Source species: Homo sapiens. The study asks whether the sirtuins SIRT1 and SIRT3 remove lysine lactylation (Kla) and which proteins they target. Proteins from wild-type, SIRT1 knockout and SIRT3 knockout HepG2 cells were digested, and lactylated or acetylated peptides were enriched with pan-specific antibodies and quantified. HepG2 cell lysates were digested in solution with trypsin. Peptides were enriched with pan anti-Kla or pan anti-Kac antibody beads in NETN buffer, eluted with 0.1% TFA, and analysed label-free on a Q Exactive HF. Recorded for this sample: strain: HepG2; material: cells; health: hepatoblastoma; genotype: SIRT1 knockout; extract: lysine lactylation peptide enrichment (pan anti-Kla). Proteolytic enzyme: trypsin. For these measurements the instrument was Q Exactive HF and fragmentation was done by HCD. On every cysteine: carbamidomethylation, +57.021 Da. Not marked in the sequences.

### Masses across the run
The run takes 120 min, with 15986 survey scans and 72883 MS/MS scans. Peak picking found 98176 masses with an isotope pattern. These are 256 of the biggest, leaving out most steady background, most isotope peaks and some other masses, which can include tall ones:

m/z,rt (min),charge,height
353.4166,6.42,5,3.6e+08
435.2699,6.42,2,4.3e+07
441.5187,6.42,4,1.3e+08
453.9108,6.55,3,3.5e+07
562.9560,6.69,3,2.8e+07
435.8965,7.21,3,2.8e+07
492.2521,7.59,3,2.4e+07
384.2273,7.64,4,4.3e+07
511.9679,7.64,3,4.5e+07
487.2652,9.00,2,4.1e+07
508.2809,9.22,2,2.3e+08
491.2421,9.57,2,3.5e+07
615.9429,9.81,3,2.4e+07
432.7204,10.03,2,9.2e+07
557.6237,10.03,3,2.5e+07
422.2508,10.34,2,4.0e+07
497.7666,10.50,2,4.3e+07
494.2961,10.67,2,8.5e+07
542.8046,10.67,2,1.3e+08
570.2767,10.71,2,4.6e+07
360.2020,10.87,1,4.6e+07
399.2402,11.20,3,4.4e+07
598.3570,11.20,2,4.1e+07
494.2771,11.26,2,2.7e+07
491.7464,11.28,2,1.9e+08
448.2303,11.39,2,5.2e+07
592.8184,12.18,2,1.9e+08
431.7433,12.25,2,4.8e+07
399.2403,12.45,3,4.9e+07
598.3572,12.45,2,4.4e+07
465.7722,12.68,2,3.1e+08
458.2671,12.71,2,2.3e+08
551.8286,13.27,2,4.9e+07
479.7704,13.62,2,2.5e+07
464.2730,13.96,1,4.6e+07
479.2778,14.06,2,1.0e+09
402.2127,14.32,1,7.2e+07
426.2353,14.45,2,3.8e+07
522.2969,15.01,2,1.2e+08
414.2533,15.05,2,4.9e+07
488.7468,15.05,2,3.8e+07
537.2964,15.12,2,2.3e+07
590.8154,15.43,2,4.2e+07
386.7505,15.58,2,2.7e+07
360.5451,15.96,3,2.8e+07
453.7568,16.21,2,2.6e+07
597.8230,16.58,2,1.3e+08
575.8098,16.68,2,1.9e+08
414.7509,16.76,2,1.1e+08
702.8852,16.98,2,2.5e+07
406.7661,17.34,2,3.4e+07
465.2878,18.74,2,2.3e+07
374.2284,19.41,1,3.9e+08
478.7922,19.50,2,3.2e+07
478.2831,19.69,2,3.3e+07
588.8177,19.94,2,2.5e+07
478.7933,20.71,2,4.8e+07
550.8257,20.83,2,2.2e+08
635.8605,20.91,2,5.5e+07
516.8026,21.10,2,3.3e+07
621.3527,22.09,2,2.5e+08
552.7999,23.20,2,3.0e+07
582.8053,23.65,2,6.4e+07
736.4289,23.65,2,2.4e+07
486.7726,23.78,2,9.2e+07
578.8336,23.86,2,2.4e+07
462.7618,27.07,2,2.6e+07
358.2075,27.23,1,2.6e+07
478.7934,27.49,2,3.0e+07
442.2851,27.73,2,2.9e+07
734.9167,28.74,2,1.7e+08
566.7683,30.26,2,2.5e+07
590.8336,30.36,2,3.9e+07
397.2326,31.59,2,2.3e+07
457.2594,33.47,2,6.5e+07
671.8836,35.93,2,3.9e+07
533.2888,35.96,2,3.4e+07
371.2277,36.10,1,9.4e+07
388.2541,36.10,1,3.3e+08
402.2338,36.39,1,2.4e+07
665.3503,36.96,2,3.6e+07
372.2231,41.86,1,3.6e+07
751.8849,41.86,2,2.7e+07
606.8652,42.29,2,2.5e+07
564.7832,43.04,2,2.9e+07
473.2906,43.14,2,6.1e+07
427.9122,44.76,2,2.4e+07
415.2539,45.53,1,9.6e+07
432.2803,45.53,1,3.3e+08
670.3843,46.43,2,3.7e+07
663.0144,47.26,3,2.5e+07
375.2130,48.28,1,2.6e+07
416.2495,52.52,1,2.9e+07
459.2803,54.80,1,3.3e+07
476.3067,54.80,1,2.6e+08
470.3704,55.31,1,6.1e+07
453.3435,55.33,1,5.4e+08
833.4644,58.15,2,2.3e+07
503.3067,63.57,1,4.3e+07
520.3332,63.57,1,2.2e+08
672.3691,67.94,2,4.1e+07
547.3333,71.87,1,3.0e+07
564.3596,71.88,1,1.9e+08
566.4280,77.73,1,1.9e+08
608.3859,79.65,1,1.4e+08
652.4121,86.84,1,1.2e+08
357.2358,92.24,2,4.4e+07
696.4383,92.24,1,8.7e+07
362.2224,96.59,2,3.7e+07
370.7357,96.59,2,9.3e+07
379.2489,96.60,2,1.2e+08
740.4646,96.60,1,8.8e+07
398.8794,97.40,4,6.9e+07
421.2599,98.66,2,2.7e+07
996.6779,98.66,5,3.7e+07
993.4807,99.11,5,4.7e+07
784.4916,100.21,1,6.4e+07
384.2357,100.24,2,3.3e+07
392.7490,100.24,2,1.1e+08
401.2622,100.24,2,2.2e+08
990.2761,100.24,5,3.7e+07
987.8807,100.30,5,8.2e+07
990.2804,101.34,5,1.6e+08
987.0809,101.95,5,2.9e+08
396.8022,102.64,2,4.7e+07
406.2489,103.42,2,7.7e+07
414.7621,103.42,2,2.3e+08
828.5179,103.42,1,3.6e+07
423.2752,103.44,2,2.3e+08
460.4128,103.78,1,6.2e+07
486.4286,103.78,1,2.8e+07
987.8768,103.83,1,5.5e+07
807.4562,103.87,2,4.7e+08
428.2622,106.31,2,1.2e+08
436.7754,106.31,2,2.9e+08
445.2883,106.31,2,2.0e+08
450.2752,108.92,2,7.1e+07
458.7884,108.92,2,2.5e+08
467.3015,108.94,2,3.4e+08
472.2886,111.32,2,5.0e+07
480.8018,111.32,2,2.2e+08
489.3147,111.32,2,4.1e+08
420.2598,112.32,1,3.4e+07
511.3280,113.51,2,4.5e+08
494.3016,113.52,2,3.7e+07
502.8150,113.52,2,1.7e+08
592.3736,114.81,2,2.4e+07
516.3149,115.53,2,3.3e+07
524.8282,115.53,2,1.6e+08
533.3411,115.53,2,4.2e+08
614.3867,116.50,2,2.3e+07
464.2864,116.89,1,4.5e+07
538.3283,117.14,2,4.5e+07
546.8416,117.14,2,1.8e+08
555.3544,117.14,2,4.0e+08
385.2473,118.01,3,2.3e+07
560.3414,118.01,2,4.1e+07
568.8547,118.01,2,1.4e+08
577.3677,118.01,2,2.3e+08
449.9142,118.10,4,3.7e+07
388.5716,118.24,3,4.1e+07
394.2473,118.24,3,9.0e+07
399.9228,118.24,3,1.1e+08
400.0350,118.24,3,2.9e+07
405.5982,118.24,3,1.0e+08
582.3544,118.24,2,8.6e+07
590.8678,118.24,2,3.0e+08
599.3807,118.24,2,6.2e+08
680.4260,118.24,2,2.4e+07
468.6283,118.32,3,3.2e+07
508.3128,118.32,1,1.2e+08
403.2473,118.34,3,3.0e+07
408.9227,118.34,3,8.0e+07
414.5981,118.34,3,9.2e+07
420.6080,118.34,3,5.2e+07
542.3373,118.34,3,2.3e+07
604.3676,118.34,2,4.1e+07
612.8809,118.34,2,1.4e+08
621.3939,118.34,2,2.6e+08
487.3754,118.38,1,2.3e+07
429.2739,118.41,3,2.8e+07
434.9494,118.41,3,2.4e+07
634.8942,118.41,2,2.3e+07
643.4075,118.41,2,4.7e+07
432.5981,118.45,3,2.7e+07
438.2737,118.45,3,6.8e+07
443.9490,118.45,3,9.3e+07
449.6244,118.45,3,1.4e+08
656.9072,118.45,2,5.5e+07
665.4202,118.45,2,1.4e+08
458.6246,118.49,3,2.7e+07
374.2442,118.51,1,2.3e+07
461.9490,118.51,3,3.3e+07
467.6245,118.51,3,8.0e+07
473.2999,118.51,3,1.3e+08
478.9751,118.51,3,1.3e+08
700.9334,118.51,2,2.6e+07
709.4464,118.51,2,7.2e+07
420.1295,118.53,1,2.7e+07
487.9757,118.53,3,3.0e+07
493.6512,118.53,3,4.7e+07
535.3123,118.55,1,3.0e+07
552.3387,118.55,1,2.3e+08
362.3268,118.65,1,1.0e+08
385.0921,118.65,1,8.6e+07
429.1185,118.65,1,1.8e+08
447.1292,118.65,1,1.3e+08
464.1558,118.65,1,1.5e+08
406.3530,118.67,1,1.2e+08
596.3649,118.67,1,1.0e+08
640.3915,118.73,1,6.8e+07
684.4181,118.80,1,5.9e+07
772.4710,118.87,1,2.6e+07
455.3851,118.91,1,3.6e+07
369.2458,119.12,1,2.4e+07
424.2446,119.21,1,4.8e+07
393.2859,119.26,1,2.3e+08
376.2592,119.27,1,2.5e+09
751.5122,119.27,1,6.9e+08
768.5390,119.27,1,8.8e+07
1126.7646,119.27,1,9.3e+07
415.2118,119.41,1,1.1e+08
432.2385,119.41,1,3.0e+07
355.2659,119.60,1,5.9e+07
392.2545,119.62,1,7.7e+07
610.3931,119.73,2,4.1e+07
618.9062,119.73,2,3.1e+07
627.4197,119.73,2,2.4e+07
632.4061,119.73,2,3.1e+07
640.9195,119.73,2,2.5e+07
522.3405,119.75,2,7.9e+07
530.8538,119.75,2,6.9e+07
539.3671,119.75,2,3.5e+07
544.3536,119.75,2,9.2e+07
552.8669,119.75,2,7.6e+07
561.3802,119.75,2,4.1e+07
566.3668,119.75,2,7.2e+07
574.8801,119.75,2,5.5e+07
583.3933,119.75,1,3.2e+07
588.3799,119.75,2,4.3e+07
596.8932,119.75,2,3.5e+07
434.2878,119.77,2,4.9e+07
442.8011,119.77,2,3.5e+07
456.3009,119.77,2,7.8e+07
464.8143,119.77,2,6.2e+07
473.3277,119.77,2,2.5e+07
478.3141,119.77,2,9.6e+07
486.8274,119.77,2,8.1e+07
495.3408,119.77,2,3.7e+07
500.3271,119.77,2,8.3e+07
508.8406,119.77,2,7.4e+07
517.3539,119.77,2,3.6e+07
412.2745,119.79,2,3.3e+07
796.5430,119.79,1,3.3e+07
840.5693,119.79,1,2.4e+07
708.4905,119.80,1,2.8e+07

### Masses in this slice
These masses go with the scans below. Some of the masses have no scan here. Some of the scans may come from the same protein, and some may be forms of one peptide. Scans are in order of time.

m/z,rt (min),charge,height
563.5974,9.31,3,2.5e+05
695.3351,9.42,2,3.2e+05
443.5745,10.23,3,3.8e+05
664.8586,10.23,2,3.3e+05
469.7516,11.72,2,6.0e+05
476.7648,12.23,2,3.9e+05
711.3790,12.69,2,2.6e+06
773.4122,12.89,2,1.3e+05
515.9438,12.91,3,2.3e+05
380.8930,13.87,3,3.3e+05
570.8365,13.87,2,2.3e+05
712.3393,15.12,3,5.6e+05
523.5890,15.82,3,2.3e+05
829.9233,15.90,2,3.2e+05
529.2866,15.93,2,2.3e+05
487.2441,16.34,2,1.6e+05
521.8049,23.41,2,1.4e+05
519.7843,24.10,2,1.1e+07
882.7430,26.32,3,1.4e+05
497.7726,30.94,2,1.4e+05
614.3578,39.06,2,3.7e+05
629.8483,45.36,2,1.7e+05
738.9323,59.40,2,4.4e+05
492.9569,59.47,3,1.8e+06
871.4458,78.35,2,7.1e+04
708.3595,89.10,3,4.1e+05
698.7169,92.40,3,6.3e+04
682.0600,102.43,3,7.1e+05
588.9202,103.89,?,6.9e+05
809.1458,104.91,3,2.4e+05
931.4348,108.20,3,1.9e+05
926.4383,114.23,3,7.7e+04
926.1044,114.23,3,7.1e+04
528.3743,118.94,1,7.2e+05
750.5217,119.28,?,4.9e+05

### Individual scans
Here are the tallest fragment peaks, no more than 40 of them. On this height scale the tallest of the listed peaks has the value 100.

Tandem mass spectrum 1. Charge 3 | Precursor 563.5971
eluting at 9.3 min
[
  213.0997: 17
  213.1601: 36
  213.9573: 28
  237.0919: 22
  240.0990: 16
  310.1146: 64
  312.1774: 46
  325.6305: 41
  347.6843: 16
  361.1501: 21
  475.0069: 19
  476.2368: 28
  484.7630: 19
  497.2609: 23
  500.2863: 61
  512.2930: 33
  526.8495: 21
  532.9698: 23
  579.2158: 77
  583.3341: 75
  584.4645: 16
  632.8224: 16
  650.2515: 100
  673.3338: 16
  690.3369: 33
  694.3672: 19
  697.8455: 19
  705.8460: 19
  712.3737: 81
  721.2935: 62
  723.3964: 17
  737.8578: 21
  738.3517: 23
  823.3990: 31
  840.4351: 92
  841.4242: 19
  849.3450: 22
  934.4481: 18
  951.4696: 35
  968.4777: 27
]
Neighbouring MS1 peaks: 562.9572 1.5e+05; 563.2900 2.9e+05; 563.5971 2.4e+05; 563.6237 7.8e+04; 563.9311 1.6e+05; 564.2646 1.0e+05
Interpreted peaks: 310.1146 [b3], 312.1774 [y2], 325.6305 [b7 2+], 347.6843 [y5-H2O 2+], 361.1501 [b8 2+], 476.2368 [y7-NH3 2+], 512.2930 [y3], 579.2158 [b6], 583.3341 [y4], 650.2515 [b7], 690.3369 [y12 2+], 694.3672 [y5-H2O], 712.3737 [y5], 721.2935 [b8], 823.3990 [y6-NH3], 840.4351 [y6], 849.3450 [b9], 951.4696 [y7-NH3], 968.4777 [y7]
Ranking:
#1 HGDPGDAAQQEAK[+72.0211]HR	90%
From: Programmed cell death protein 5 (PDCD5, O14737)

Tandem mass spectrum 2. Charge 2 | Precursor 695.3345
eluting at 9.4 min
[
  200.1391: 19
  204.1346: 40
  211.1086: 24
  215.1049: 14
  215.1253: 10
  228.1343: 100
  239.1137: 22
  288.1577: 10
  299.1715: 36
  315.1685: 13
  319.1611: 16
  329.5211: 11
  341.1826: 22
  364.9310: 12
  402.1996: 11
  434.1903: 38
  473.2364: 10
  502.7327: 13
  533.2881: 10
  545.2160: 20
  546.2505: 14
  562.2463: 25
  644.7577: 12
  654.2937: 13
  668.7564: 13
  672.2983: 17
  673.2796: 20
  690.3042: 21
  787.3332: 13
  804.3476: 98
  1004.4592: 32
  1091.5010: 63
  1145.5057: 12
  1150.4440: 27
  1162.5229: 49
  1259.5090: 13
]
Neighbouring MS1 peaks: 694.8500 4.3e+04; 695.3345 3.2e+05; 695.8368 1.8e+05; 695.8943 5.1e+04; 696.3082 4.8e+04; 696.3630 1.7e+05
Interpreted peaks: 200.1391 [a2], 204.1346 [y2], 211.1086 [b2-NH3], 228.1343 [b2], 288.1577 [internal SK[+72.0211]], 299.1715 [b3], 315.1685 [internal K[+72.0211]N], 319.1611 [y3], 402.1996 [internal SK[+72.0211]N], 434.1903 [y4], 473.2364 [internal NASK[+72.0211]], 502.7327 [y8 2+], 545.2160 [y5-NH3], 546.2505 [y9 2+], 562.2463 [y5], 672.2983 [y6-H2O], 673.2796 [y6-NH3], 690.3042 [y6], 804.3476 [y7], 1004.4592 [y8], 1091.5010 [y9], 1145.5057 [y10-NH3], 1162.5229 [y10]
Ranking:
#1 INASK[+72.0211]NQQDDGK	75%
From: Heterogeneous nuclear ribonucleoprotein D-like (HNRNPDL, O14979), if the peptide is right

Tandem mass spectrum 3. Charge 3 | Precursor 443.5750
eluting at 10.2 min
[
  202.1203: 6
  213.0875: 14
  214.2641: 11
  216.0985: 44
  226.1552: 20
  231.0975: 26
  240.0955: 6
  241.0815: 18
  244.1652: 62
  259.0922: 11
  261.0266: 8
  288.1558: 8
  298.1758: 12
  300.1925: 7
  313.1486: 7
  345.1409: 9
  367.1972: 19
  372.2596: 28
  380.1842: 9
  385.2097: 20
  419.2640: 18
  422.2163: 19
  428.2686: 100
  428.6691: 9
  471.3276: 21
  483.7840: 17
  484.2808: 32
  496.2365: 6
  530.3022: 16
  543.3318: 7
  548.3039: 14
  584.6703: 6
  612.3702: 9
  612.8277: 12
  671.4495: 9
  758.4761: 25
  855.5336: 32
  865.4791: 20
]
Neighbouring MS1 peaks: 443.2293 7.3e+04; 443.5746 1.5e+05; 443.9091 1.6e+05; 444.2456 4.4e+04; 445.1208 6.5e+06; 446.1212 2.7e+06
Interpreted peaks: 216.0985 [b2], 226.1552 [y2-H2O], 231.0975 [internal EE-CO], 241.0815 [internal EE-H2O], 244.1652 [y2], 259.0922 [internal EE], 288.1558 [internal SK[+72.0211]], 300.1925 [internal K[+72.0211]V], 345.1409 [b3], 367.1972 [internal PSK[+72.0211]-H2O], 372.2596 [y3], 385.2097 [internal PSK[+72.0211]], 419.2640 [y7-H2O 2+], 428.2686 [y7 2+], 471.3276 [y4], 483.7840 [y8-H2O 2+], 484.2808 [y8-NH3 2+], 548.3039 [y9-H2O 2+], 612.3702 [internal PSK[+72.0211]VK], 612.8277 [y10-NH3 2+], 671.4495 [y5], 758.4761 [y6], 855.5336 [y7]
Ranking:
#1 SQEEPSK[+72.0211]VKPK	90%
From: Integrator complex subunit 10 (INTS10, Q9NVR2)

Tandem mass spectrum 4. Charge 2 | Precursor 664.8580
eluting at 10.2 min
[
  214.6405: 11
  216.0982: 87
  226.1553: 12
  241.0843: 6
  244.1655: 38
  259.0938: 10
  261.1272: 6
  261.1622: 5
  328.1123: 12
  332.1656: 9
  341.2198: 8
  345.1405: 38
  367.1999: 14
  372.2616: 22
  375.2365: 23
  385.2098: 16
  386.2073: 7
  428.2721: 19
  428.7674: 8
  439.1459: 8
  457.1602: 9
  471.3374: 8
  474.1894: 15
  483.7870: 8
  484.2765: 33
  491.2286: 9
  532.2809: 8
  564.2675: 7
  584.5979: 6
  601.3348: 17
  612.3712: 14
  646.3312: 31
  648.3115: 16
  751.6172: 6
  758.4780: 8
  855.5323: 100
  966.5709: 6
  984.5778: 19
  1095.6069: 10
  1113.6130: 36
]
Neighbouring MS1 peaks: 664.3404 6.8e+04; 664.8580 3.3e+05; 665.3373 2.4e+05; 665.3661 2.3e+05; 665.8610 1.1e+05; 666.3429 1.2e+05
Same neutral mass as scan 3, at another charge and at about the same time. Recurring here: that scan's b2, b3, y2, y3, y4, y6, y7 and y7 2+.
Interpreted peaks: 216.0982 [b2], 226.1553 [y2-H2O], 241.0843 [internal EE-H2O], 244.1655 [y2], 259.0938 [internal EE], 328.1123 [b3-NH3], 345.1405 [b3], 367.1999 [internal PSK[+72.0211]-H2O], 372.2616 [y3], 385.2098 [internal PSK[+72.0211]], 428.2721 [y7 2+], 457.1602 [b4-NH3], 471.3374 [y4], 474.1894 [b4], 483.7870 [y8-H2O 2+], 484.2765 [y8-NH3 2+], 612.3712 [internal PSK[+72.0211]VK], 758.4780 [y6], 855.5323 [y7], 966.5709 [y8-H2O], 984.5778 [y8], 1095.6069 [y9-H2O], 1113.6130 [y9]
Ranking:
#1 SQEEPSK[+72.0211]VKPK	90%
From: Integrator complex subunit 10 (INTS10, Q9NVR2)

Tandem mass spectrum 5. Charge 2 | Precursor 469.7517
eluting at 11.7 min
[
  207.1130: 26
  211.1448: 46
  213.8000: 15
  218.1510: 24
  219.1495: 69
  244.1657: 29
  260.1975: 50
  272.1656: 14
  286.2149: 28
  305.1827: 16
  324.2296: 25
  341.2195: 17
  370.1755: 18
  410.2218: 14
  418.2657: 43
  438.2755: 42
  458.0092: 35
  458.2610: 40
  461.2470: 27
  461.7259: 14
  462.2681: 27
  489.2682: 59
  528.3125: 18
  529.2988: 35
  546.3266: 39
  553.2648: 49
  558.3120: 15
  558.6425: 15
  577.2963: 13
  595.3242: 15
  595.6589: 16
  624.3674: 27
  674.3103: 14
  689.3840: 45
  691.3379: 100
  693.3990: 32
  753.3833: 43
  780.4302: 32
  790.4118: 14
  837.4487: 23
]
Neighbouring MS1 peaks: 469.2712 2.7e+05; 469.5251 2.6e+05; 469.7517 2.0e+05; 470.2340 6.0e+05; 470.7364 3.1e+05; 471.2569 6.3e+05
Interpreted peaks: 218.1510 [y2], 410.2218 [y7-H2O 2+], 418.2657 [y3], 528.3125 [y4-H2O], 529.2988 [y4-NH3], 546.3266 [y4], 693.3990 [y5], 780.4302 [y6], 837.4487 [y7]
Ranking:
#1 TGSFQK[+72.0211]AK	90%
From: Histone lysine demethylase PHF8 (PHF8, Q9UPP1)

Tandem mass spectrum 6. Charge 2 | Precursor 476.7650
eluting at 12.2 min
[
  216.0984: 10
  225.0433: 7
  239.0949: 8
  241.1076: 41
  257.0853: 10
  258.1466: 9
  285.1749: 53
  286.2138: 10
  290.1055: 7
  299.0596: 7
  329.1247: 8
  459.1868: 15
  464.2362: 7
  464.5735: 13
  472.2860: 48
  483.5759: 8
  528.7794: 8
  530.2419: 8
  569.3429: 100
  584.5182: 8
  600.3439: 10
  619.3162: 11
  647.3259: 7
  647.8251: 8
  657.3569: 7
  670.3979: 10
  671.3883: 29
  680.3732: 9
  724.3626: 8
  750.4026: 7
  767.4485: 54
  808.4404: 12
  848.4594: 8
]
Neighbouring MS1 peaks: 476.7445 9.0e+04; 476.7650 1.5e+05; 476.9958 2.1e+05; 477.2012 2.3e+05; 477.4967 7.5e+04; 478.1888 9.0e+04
Interpreted peaks: 285.1749 [y4 2+], 472.2860 [y3], 569.3429 [y4], 670.3979 [y5], 750.4026 [y6-NH3], 767.4485 [y6]
Ranking:
#1 NAPTPPK[+72.0211]R	90%
From: Tyrosine-protein kinase ABL2 (ABL2, P42684)

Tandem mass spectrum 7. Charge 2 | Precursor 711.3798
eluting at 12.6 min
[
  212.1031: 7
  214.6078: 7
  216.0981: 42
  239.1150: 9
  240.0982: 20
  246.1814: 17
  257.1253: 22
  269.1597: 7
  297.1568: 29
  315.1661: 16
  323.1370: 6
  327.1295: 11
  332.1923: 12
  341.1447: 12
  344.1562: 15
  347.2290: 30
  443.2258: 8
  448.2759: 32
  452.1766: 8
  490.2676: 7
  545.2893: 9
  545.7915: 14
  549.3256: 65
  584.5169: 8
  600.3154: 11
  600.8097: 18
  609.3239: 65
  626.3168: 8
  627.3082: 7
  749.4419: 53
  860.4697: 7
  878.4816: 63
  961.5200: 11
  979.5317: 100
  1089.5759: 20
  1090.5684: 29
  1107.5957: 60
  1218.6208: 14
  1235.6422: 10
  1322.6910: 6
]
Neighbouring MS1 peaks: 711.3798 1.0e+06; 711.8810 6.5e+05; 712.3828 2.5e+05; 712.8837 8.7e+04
Interpreted peaks: 216.0981 [internal SQ], 246.1814 [y2], 257.1253 [internal QQ], 297.1568 [b3-H2O], 315.1661 [b3], 344.1562 [internal SQQ], 347.2290 [y3], 443.2258 [b4], 448.2759 [y4], 490.2676 [y8 2+], 545.2893 [y9-H2O 2+], 545.7915 [y9-NH3 2+], 549.3256 [y5], 609.3239 [y10-H2O 2+], 749.4419 [y6], 860.4697 [y7-H2O], 878.4816 [y7], 961.5200 [y8-H2O], 979.5317 [y8], 1089.5759 [y9-H2O], 1090.5684 [y9-NH3], 1107.5957 [y9], 1218.6208 [y10-NH3], 1235.6422 [y10], 1322.6910 [y11]
Ranking:
#1 VSQQTEK[+72.0211]TTTVK	90%
From: Programmed cell death protein 5 (PDCD5, O14737)

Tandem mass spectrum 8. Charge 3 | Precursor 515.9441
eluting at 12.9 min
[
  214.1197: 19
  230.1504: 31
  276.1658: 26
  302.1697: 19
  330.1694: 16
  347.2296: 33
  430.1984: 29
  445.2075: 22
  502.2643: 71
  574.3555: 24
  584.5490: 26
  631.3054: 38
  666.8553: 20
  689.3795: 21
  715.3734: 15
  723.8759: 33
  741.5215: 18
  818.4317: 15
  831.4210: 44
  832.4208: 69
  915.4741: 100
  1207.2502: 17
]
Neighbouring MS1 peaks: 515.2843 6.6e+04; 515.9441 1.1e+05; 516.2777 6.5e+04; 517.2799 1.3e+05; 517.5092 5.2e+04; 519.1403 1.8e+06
Interpreted peaks: 214.1197 [b2], 347.2296 [y2], 574.3555 [y5], 666.8553 [y12 2+], 689.3795 [y6], 715.3734 [y13-NH3 2+], 723.8759 [y13 2+], 818.4317 [y7], 915.4741 [y8]
Ranking:
#1 VNSTTKPEDGGLK[+72.0211]K	90%
From: DDB1- and CUL4-associated factor 1 (DCAF1, Q9Y4B6)

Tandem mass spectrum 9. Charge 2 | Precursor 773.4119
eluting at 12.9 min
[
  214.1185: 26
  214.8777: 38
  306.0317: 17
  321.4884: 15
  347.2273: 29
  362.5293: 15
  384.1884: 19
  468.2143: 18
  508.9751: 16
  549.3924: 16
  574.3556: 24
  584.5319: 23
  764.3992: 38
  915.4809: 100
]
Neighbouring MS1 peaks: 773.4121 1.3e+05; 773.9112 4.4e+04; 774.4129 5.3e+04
Interpreted peaks: 214.1185 [b2], 347.2273 [y2], 384.1884 [b4-H2O], 574.3556 [y5], 764.3992 [parent-H2O 2+], 915.4809 [y8]
Ranking:
#1 VNSTTKPEDGGLK[+72.0211]K	35%
From: DDB1- and CUL4-associated factor 1 (DCAF1, Q9Y4B6), if the peptide is right

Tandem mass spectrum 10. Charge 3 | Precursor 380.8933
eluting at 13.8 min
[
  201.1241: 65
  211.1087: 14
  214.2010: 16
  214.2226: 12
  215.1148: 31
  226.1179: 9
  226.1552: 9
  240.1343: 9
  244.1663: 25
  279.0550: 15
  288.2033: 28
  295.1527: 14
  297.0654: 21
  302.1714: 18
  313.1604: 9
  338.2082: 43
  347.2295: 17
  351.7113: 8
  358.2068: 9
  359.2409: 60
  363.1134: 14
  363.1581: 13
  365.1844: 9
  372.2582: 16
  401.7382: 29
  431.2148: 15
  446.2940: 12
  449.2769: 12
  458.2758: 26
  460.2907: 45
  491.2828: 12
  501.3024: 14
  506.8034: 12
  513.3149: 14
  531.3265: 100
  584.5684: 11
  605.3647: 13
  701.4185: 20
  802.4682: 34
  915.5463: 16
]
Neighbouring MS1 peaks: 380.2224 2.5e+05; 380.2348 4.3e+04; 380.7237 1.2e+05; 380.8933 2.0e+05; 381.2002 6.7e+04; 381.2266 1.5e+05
Interpreted peaks: 226.1179 [b3], 226.1552 [y2-H2O], 244.1663 [y2], 338.2082 [y8 3+], 372.2582 [y3], 401.7382 [y6 2+], 431.2148 [internal TK[+72.0211]E], 449.2769 [y7-H2O 2+], 458.2758 [y7 2+], 501.3024 [y4], 506.8034 [y8 2+], 701.4185 [y5], 802.4682 [y6], 915.5463 [y7]
Ranking:
#1 AGPLTK[+72.0211]EKPK	75%
From: Paxillin (PXN, P49023), if the peptide is right

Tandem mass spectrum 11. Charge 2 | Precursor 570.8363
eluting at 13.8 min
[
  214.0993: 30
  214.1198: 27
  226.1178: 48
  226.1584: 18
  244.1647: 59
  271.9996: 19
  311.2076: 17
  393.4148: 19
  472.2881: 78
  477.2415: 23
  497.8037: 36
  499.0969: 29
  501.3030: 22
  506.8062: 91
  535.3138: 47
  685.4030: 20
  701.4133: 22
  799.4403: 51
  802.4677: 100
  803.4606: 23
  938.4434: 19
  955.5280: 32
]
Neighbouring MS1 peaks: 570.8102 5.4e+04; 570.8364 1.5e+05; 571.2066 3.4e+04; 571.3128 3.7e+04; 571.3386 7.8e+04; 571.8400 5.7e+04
Interpreted peaks: 226.1178 [b3], 244.1647 [y2], 497.8037 [y8-H2O 2+], 501.3030 [y4], 506.8062 [y8 2+], 535.3138 [y9 2+], 701.4133 [y5], 802.4677 [y6]
Ranking:
#1 AGPLTK[+72.0211]EKPK	90%
From: Paxillin (PXN, P49023)

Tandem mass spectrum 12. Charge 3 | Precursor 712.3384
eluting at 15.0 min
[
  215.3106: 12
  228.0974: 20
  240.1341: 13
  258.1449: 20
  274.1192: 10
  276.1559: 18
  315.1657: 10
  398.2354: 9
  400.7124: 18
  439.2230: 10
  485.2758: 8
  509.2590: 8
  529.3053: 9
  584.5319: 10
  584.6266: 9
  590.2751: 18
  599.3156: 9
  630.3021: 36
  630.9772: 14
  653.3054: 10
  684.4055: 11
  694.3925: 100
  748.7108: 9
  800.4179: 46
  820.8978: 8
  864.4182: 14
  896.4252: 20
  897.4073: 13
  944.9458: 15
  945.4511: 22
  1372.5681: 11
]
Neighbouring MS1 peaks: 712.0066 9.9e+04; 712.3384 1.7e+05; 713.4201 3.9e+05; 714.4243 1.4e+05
Interpreted peaks: 228.0974 [b3-H2O], 258.1449 [y2-H2O], 276.1559 [y2], 400.7124 [y8 2+], 590.2751 [y6], 630.3021 [y18 3+], 800.4179 [y8], 896.4252 [y17 2+], 944.9458 [y18 2+], 945.4511 [y18 2+ isotope]
Ranking:
#1 ASSPSGKM[+15.9949]GGEEK[+72.0211]PIGAGEEK with an M+1 precursor	20%
#2 ASSPSGK[+72.0211]M[+15.9949]GGEEKPIGAGEEK with an M+1 precursor	15%
From: Threonine--tRNA ligase 1, cytoplasmic (TARS1, P26639), if the peptide is right

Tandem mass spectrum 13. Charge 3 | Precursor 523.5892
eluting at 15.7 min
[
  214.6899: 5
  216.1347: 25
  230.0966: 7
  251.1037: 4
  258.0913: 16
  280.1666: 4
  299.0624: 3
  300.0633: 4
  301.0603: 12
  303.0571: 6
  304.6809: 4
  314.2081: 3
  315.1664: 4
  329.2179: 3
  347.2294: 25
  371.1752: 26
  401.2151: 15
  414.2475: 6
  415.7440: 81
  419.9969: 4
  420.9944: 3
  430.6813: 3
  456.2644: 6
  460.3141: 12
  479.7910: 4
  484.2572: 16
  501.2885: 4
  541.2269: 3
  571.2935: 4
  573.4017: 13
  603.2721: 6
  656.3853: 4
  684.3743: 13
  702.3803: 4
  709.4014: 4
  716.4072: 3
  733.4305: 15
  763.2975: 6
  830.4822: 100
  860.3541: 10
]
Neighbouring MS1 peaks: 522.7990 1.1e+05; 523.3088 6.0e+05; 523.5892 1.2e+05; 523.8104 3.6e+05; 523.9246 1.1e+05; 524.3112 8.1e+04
Interpreted peaks: 304.6809 [b5 2+], 401.2151 [y3], 414.2475 [b3], 430.6813 [y7 2+], 603.2721 [y5], 709.4014 [b6], 763.2975 [y6], 860.3541 [y7]
Ranking:
#1 GK[+72.0211]RPPTPCSDPER	35%
From: HIRA-interacting protein 3 (HIRIP3, Q9BW71), if the peptide is right

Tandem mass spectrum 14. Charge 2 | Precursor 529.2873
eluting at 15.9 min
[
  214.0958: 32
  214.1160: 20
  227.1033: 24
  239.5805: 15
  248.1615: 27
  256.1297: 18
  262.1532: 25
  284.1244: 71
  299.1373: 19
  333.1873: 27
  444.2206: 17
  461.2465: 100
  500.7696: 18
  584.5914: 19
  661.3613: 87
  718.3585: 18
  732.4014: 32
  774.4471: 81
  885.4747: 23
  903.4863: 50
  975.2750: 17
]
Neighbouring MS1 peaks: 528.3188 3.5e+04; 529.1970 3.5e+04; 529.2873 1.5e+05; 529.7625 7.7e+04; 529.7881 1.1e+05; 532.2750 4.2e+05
Interpreted peaks: 227.1033 [internal PE], 256.1297 [a3], 262.1532 [y2], 284.1244 [b3], 333.1873 [y3], 444.2206 [y4-NH3], 461.2465 [y4], 500.7696 [y8 2+], 661.3613 [y5], 774.4471 [y6], 885.4747 [y7-H2O], 903.4863 [y7]
Ranking:
#1 GPELK[+72.0211]QASR	75%
From: Transcription elongation factor SPT6 (SUPT6H, Q7KZ85), if the peptide is right

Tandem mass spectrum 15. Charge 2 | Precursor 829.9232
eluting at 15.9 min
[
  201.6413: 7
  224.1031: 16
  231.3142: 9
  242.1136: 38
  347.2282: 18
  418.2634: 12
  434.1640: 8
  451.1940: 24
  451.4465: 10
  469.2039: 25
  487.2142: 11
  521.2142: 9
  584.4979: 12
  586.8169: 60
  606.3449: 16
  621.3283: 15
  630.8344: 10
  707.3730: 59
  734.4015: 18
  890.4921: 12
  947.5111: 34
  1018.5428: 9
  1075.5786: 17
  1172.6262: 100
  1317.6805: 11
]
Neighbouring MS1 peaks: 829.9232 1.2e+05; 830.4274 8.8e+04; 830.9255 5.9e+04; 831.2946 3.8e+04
Interpreted peaks: 224.1031 [internal GSP-H2O], 242.1136 [internal GSP], 347.2282 [y2], 418.2634 [y3], 469.2039 [b6-H2O], 487.2142 [b6], 586.8169 [y12 2+], 606.3449 [y5], 621.3283 [y13-H2O 2+], 707.3730 [y15 2+], 734.4015 [y6], 890.4921 [y8], 947.5111 [y9], 1018.5428 [y10], 1075.5786 [y11], 1172.6262 [y12]
Ranking:
#1 TGSPGSPGAGGVQSTAK[+72.0211]K	90%
From: Cytoplasmic dynein 1 light intermediate chain 2 (DYNC1LI2, O43237)

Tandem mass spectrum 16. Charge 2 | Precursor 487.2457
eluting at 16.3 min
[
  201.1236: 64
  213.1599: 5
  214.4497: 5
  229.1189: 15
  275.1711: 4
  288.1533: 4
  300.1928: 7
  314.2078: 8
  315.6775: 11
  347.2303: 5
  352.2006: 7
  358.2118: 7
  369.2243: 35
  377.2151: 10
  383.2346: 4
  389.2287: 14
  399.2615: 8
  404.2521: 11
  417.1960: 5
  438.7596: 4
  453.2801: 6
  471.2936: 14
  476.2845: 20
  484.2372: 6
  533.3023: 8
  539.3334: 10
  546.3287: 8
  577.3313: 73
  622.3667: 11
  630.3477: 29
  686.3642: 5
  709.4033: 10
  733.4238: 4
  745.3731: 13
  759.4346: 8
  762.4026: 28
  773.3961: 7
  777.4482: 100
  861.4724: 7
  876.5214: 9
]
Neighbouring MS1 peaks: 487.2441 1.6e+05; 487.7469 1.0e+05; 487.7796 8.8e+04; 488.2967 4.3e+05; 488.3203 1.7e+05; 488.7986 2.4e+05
Interpreted peaks: 201.1236 [a2], 229.1189 [b2], 315.6775 [y5 2+], 347.2303 [y2], 404.2521 [y3], 630.3477 [y5], 745.3731 [y6]
Ranking:
#1 DIDPEGK[+72.0211]K	85%
From: DNA-directed RNA polymerases I, II, and III subunit RPABC3 (POLR2H, P52434)

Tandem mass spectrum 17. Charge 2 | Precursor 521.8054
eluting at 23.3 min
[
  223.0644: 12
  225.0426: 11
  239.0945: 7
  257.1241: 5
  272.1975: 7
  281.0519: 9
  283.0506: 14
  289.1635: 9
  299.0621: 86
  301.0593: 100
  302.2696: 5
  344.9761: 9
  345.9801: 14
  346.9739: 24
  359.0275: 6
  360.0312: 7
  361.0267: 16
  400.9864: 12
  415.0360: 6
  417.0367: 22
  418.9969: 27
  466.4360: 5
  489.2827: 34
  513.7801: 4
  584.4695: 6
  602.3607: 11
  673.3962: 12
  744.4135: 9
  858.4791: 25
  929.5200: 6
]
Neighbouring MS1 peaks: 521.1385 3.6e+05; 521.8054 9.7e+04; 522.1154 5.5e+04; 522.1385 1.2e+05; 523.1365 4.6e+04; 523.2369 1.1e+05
Interpreted peaks: 289.1635 [y3], 489.2827 [y4], 602.3607 [y5], 673.3962 [y6], 858.4791 [y9], 929.5200 [y10]
Ranking:
#1 LAGGAAIK[+72.0211]GGR	75%
From: Heterogeneous nuclear ribonucleoprotein D-like (HNRNPDL, O14979), if the peptide is right

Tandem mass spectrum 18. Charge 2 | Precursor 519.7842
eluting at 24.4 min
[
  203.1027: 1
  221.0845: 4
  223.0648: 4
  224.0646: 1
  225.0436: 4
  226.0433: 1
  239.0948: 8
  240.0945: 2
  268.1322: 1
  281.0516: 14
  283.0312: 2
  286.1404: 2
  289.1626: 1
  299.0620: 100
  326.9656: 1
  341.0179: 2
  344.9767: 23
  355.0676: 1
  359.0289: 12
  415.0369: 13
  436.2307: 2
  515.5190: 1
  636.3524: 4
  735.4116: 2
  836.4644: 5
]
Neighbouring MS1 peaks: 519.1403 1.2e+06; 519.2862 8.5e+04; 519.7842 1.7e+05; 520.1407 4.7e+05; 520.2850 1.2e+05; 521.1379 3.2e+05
Interpreted peaks: 203.1027 [b2], 286.1404 [b3-H2O], 289.1626 [y2], 436.2307 [y3], 636.3524 [y4], 735.4116 [y5], 836.4644 [y6]
Ranking:
#1 TTTVK[+72.0211]FNR	40%
From: Programmed cell death protein 5 (PDCD5, O14737), if the peptide is right

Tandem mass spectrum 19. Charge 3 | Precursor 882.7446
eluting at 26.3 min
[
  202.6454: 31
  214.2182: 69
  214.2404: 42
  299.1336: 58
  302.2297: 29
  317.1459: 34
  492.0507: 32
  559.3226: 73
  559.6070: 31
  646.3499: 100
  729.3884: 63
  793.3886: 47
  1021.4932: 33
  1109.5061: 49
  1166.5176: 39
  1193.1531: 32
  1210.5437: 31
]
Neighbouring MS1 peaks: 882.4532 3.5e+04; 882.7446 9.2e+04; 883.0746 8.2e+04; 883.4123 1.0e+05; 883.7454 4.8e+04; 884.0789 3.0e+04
Interpreted peaks: 299.1336 [b3-H2O], 317.1459 [b3], 559.3226 [y4], 646.3499 [y5], 729.3884 [y6-CH4SO], 793.3886 [y6], 1021.4932 [y8]
Ranking:
#1 STQIENQHQGAQDTSDLM[+15.9949]SPSK[+72.0211]R	40%
From: Integrator complex subunit 10 (INTS10, Q9NVR2), if the peptide is right

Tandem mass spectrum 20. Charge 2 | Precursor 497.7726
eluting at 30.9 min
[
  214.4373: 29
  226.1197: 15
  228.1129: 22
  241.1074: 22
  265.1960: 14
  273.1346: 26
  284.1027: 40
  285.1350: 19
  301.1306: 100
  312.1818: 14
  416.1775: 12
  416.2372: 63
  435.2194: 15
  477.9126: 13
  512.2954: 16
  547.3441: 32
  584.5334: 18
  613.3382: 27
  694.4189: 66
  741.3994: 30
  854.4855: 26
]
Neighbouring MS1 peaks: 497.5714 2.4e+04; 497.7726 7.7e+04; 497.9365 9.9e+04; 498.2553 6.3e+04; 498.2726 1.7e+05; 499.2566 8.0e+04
Interpreted peaks: 273.1346 [a2], 285.1350 [internal HF], 301.1306 [b2], 416.2372 [y6 2+], 547.3441 [y4], 694.4189 [y5]
Ranking:
#1 YHFSK[+72.0211]LK	65%
#2 YHFSKLK[+72.0211]	25%
From: Protein AF-10 (MLLT10, P55197)

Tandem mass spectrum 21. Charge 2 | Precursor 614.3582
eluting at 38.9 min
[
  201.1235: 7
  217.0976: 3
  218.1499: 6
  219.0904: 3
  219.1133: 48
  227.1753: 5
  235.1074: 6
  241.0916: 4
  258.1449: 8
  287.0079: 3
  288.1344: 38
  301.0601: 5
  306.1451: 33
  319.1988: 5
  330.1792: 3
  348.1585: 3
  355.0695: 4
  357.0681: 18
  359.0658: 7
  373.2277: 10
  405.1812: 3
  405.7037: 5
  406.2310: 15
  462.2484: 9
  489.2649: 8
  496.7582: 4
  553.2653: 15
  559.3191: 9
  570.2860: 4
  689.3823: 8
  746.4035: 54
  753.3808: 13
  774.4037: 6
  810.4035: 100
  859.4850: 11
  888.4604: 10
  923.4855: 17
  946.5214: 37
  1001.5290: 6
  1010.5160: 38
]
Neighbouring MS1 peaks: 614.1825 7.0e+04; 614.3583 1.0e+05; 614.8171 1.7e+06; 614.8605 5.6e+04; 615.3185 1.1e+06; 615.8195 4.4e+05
Interpreted peaks: 227.1753 [b2], 559.3191 [y4], 774.4037 [y6], 888.4604 [y7], 1001.5290 [y8]
Ranking:
#1 LLINSQPK[+72.0211]SR	35%
From: NOP protein chaperone 1 (NOPCHAP1, Q8N5I9), if the peptide is right

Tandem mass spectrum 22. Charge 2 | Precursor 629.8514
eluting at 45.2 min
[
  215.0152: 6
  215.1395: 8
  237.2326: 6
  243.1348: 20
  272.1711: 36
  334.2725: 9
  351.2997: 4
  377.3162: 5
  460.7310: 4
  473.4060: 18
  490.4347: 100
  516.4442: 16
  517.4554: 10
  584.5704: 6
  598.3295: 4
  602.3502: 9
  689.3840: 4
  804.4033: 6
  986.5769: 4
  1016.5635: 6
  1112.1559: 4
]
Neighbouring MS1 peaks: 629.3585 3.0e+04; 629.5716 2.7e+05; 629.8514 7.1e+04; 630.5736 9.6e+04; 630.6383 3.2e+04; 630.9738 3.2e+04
Interpreted peaks: 215.1395 [a2], 243.1348 [b2], 602.3502 [y5], 689.3840 [y6], 804.4033 [y7], 1016.5635 [y9]
Ranking:
#1 IEVLDSPASK[+72.0211]K	35%
From: NOP protein chaperone 1 (NOPCHAP1, Q8N5I9), if the peptide is right

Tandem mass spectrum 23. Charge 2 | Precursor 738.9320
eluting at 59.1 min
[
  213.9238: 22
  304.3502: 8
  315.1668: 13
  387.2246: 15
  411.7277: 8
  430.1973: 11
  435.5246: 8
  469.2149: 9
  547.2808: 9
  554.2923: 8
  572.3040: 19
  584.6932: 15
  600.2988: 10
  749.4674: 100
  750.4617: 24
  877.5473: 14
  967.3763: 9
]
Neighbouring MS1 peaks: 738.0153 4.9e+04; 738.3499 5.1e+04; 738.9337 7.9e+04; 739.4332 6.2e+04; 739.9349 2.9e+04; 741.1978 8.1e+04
Interpreted peaks: 315.1668 [b3], 430.1973 [b4], 572.3040 [a6], 600.2988 [b6], 749.4674 [y7]
Ranking:
#1 K[+72.0211]GGDGIKPPPIIGR	40%
From: Obg-like ATPase 1 (OLA1, Q9NTK5), if the peptide is right

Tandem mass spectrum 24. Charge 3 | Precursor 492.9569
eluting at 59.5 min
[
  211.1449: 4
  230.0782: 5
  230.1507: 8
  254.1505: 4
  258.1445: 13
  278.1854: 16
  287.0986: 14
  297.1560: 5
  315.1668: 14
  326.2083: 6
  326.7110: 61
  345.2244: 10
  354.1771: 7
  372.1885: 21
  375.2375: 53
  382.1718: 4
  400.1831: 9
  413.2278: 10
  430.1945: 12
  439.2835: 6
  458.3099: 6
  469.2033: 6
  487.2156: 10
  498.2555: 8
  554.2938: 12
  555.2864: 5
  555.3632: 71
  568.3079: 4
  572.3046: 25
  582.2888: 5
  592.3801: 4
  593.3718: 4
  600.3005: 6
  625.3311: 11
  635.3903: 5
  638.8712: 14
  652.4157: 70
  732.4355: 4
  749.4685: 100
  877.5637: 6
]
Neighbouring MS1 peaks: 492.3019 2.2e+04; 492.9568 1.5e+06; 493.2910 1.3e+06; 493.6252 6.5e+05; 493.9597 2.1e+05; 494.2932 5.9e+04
Interpreted peaks: 211.1449 [internal PI], 230.0782 [internal GGD], 230.1507 [a2], 258.1445 [b2], 278.1854 [y5 2+], 287.0986 [internal GGDG], 297.1560 [b3-H2O], 315.1668 [b3], 326.7110 [y6 2+], 345.2244 [y3], 375.2375 [y7 2+], 413.2278 [b8 2+], 430.1945 [b4], 439.2835 [y8 2+], 458.3099 [y4], 469.2033 [b5-H2O], 487.2156 [b5], 555.3632 [y5], 572.3046 [a6], 582.2888 [b6-H2O], 600.3005 [b6], 635.3903 [y6-NH3], 638.8712 [y13 2+], 652.4157 [y6], 732.4355 [y7-NH3], 749.4685 [y7], 877.5637 [y8]
Ranking:
#1 K[+72.0211]GGDGIKPPPIIGR	75%
From: Obg-like ATPase 1 (OLA1, Q9NTK5), if the peptide is right

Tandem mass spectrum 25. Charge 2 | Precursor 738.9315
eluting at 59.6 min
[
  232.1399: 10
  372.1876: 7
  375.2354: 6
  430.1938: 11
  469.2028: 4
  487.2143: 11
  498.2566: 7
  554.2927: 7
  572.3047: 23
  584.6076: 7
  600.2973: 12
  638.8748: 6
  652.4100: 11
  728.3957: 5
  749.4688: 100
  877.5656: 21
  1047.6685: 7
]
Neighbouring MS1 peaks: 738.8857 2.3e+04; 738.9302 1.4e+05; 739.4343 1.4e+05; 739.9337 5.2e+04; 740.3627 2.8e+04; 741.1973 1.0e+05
Interpreted peaks: 232.1399 [y2], 375.2354 [y7 2+], 430.1938 [b4], 469.2028 [b5-H2O], 487.2143 [b5], 572.3047 [a6], 600.2973 [b6], 638.8748 [y13 2+], 652.4100 [y6], 728.3957 [b7], 749.4688 [y7], 877.5656 [y8], 1047.6685 [y10]
Ranking:
#1 K[+72.0211]GGDGIKPPPIIGR	75%
From: Obg-like ATPase 1 (OLA1, Q9NTK5), if the peptide is right

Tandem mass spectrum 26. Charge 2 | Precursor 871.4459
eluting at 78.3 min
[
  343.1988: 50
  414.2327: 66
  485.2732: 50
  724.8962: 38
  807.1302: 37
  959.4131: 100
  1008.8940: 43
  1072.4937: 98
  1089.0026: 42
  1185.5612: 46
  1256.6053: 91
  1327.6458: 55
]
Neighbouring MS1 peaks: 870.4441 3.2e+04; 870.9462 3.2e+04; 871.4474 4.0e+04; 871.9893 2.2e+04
Interpreted peaks: 343.1988 [internal AAK[+72.0211]], 414.2327 [b4], 485.2732 [b5], 959.4131 [y7], 1072.4937 [y8], 1185.5612 [y9], 1256.6053 [y10], 1327.6458 [y11]
Ranking:
#1 AAAK[+72.0211]AALIYTCTVCR with an M+1 precursor	40%
From: Zinc finger protein 706 (ZNF706, Q9Y5V0), if the peptide is right

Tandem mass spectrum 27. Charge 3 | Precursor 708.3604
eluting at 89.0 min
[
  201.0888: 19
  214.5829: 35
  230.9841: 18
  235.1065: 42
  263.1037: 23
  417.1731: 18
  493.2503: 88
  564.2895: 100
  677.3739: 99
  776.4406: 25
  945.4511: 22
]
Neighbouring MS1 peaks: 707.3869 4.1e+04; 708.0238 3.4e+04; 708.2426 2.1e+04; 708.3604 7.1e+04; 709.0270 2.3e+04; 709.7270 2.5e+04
Interpreted peaks: 201.0888 [internal AE], 493.2503 [y4], 564.2895 [y5], 677.3739 [y6], 776.4406 [y7]
Ranking:
#1 SSGSGAGK[+72.0211]GAVSAEQVIAGFNR with an M+1 precursor	40%
From: Prefoldin subunit 2 (PFDN2, Q9UHV9), if the peptide is right

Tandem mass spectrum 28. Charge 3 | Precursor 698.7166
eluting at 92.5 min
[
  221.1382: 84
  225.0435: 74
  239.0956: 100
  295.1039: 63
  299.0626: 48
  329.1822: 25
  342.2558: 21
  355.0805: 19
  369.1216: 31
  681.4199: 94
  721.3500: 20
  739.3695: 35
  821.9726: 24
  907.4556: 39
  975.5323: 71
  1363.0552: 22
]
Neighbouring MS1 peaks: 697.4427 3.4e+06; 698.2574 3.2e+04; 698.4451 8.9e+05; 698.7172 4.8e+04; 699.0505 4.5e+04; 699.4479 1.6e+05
Interpreted peaks: 329.1822 [b2], 721.3500 [b6-H2O], 739.3695 [b6], 907.4556 [b8], 975.5323 [y9]
Ranking:
#1 K[+72.0211]QPEPSPALVPSLTVTTEK	40%
From: Protein AF-10 (MLLT10, P55197), if the peptide is right

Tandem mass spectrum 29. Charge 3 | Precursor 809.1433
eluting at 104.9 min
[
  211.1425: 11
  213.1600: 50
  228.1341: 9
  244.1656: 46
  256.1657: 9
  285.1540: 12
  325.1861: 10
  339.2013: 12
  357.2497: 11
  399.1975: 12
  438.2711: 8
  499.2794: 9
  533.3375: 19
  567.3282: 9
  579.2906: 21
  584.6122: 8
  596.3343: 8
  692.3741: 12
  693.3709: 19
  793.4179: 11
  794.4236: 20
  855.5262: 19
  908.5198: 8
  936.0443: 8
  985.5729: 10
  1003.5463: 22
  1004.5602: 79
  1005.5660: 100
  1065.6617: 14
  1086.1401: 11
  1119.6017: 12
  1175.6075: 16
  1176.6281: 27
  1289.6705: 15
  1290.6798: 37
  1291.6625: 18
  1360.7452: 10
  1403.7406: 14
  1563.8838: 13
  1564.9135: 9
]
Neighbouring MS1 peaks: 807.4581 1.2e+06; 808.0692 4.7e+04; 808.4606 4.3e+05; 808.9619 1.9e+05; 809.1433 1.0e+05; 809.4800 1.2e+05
Interpreted peaks: 244.1656 [y2], 256.1657 [b3], 325.1861 [b4-H2O], 357.2497 [y3], 438.2711 [b5-H2O], 533.3375 [y9 2+], 855.5262 [y7], 936.0443 [y17 2+], 985.5729 [y18 2+], 1065.6617 [y9], 1360.7452 [b14], 1563.8838 [y14]
Ranking:
#1 GVVSLVAVHPSTVNPLGK[+72.0211]QLLPK	35%
From: Transcription factor Dp-1 (TFDP1, Q14186), if the peptide is right

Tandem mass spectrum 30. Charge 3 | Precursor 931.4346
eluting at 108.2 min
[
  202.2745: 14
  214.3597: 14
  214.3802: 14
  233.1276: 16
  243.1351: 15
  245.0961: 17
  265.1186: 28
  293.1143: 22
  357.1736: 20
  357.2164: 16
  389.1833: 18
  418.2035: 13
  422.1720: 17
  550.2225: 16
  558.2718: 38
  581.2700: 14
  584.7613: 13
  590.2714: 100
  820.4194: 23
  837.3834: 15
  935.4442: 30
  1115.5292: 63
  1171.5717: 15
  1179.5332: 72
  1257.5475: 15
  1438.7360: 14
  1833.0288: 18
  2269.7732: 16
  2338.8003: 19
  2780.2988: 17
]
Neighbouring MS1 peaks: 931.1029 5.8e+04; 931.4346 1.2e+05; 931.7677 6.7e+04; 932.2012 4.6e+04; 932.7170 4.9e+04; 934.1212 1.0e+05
Interpreted peaks: 243.1351 [internal EI], 245.0961 [internal PM[+15.9949]], 265.1186 [a2], 293.1143 [b2], 418.2035 [y3], 422.1720 [b3-H2O], 558.2718 [y9-CH4SO 2+], 581.2700 [y9-H2O 2+], 590.2714 [y9 2+], 820.4194 [y6], 935.4442 [y7], 1179.5332 [y9], 1257.5475 [b11]
Ranking:
#1 EYFGAFGEIENIELPM[+15.9949]DTK[+72.0211]TNER with an M+1 precursor	40%
From: Heterogeneous nuclear ribonucleoprotein D-like (HNRNPDL, O14979), if the peptide is right

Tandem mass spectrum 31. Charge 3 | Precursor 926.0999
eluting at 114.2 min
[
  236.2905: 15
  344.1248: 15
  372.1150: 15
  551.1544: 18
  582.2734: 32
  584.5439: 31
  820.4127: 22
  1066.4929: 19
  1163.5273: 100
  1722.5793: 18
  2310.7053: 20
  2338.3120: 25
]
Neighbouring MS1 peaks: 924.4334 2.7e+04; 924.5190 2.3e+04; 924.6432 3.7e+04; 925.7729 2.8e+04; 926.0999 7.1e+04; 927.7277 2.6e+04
Interpreted peaks: 344.1248 [internal PMD], 582.2734 [y9 2+], 820.4127 [y6], 1066.4929 [y8], 1163.5273 [y9]
Ranking:
#1 EYFGAFGEIENIELPMDTK[+72.0211]TNER with an M+1 precursor	35%
From: Heterogeneous nuclear ribonucleoprotein D-like (HNRNPDL, O14979), if the peptide is right

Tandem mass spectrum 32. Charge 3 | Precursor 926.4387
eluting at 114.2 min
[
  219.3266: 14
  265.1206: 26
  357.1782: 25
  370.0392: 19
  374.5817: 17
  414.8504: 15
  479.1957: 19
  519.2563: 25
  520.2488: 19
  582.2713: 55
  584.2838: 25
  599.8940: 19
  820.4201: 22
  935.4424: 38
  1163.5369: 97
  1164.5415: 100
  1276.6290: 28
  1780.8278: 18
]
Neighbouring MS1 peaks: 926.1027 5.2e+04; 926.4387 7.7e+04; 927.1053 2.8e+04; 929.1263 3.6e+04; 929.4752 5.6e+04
Interpreted peaks: 265.1206 [a2], 357.1782 [internal IEN], 479.1957 [b4-H2O], 519.2563 [y4], 582.2713 [y9 2+], 820.4201 [y6], 935.4424 [y7], 1163.5369 [y9], 1164.5415 [y9 isotope], 1276.6290 [y10]
Ranking:
#1 EYFGAFGEIENIELPMDTK[+72.0211]TNER with an M+2 precursor	40%
From: Heterogeneous nuclear ribonucleoprotein D-like (HNRNPDL, O14979), if the peptide is right

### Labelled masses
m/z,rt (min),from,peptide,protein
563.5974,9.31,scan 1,HGDPGDAAQQEAK[+72.0211]HR,PDCD5
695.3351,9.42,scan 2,INASK[+72.0211]NQQDDGK (uncertain),"HNRNPDL, if the peptide is right"
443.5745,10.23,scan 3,SQEEPSK[+72.0211]VKPK,INTS10
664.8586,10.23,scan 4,SQEEPSK[+72.0211]VKPK,INTS10
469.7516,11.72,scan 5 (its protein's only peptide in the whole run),TGSFQK[+72.0211]AK,PHF8 (rests on one peptide)
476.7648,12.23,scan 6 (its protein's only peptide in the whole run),NAPTPPK[+72.0211]R,ABL2 (rests on one peptide)
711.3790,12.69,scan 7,VSQQTEK[+72.0211]TTTVK,PDCD5
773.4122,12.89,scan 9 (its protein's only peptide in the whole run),VNSTTKPEDGGLK[+72.0211]K (only a guess),"DCAF1, if the peptide is right (rests on one peptide)"
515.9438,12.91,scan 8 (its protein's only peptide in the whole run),VNSTTKPEDGGLK[+72.0211]K,DCAF1 (rests on one peptide)
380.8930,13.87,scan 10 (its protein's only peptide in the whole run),AGPLTK[+72.0211]EKPK (uncertain),"PXN, if the peptide is right (rests on one peptide)"
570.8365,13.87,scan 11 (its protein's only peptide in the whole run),AGPLTK[+72.0211]EKPK,PXN (rests on one peptide)
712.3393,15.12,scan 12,ASSPSGKM[+15.9949]GGEEK[+72.0211]PIGAGEEK with an M+1 precursor (only a guess),"TARS1, if the peptide is right"
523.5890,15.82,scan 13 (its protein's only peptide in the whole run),GK[+72.0211]RPPTPCSDPER (only a guess),"HIRIP3, if the peptide is right (rests on one peptide)"
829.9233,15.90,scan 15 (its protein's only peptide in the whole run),TGSPGSPGAGGVQSTAK[+72.0211]K,DYNC1LI2 (rests on one peptide)
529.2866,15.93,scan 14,GPELK[+72.0211]QASR (uncertain),"SUPT6H, if the peptide is right"
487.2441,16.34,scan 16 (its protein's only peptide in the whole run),DIDPEGK[+72.0211]K,POLR2H (rests on one peptide)
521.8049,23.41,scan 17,LAGGAAIK[+72.0211]GGR (uncertain),"HNRNPDL, if the peptide is right"
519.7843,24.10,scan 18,TTTVK[+72.0211]FNR (only a guess),"PDCD5, if the peptide is right"
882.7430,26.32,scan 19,STQIENQHQGAQDTSDLM[+15.9949]SPSK[+72.0211]R (only a guess),"INTS10, if the peptide is right"
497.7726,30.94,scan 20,YHFSK[+72.0211]LK (site uncertain),MLLT10
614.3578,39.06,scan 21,LLINSQPK[+72.0211]SR (only a guess),"NOPCHAP1, if the peptide is right"
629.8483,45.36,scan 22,IEVLDSPASK[+72.0211]K (only a guess),"NOPCHAP1, if the peptide is right"
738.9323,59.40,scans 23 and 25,K[+72.0211]GGDGIKPPPIIGR (uncertain),"OLA1, if the peptide is right"
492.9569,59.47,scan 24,K[+72.0211]GGDGIKPPPIIGR (uncertain),"OLA1, if the peptide is right"
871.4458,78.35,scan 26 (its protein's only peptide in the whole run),AAAK[+72.0211]AALIYTCTVCR with an M+1 precursor (only a guess),"ZNF706, if the peptide is right (rests on one peptide)"
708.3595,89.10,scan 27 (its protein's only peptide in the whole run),SSGSGAGK[+72.0211]GAVSAEQVIAGFNR with an M+1 precursor (only a guess),"PFDN2, if the peptide is right (rests on one peptide)"
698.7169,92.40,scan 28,K[+72.0211]QPEPSPALVPSLTVTTEK (only a guess),"MLLT10, if the peptide is right"
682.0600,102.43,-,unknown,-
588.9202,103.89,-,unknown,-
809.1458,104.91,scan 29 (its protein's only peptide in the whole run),GVVSLVAVHPSTVNPLGK[+72.0211]QLLPK (only a guess),"TFDP1, if the peptide is right (rests on one peptide)"
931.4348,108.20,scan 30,EYFGAFGEIENIELPM[+15.9949]DTK[+72.0211]TNER with an M+1 precursor (only a guess),"HNRNPDL, if the peptide is right"
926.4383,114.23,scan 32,EYFGAFGEIENIELPMDTK[+72.0211]TNER with an M+2 precursor (only a guess),"HNRNPDL, if the peptide is right"
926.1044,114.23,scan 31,EYFGAFGEIENIELPMDTK[+72.0211]TNER with an M+1 precursor (only a guess),"HNRNPDL, if the peptide is right"
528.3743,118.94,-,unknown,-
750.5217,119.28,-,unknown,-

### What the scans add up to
- Scans 1 and 7: 2 peptides of Programmed cell death protein 5 (PDCD5, O14737). These scans cover residues 21-35 and 99-110 of its 125 residues. Scan 18 may belong here too.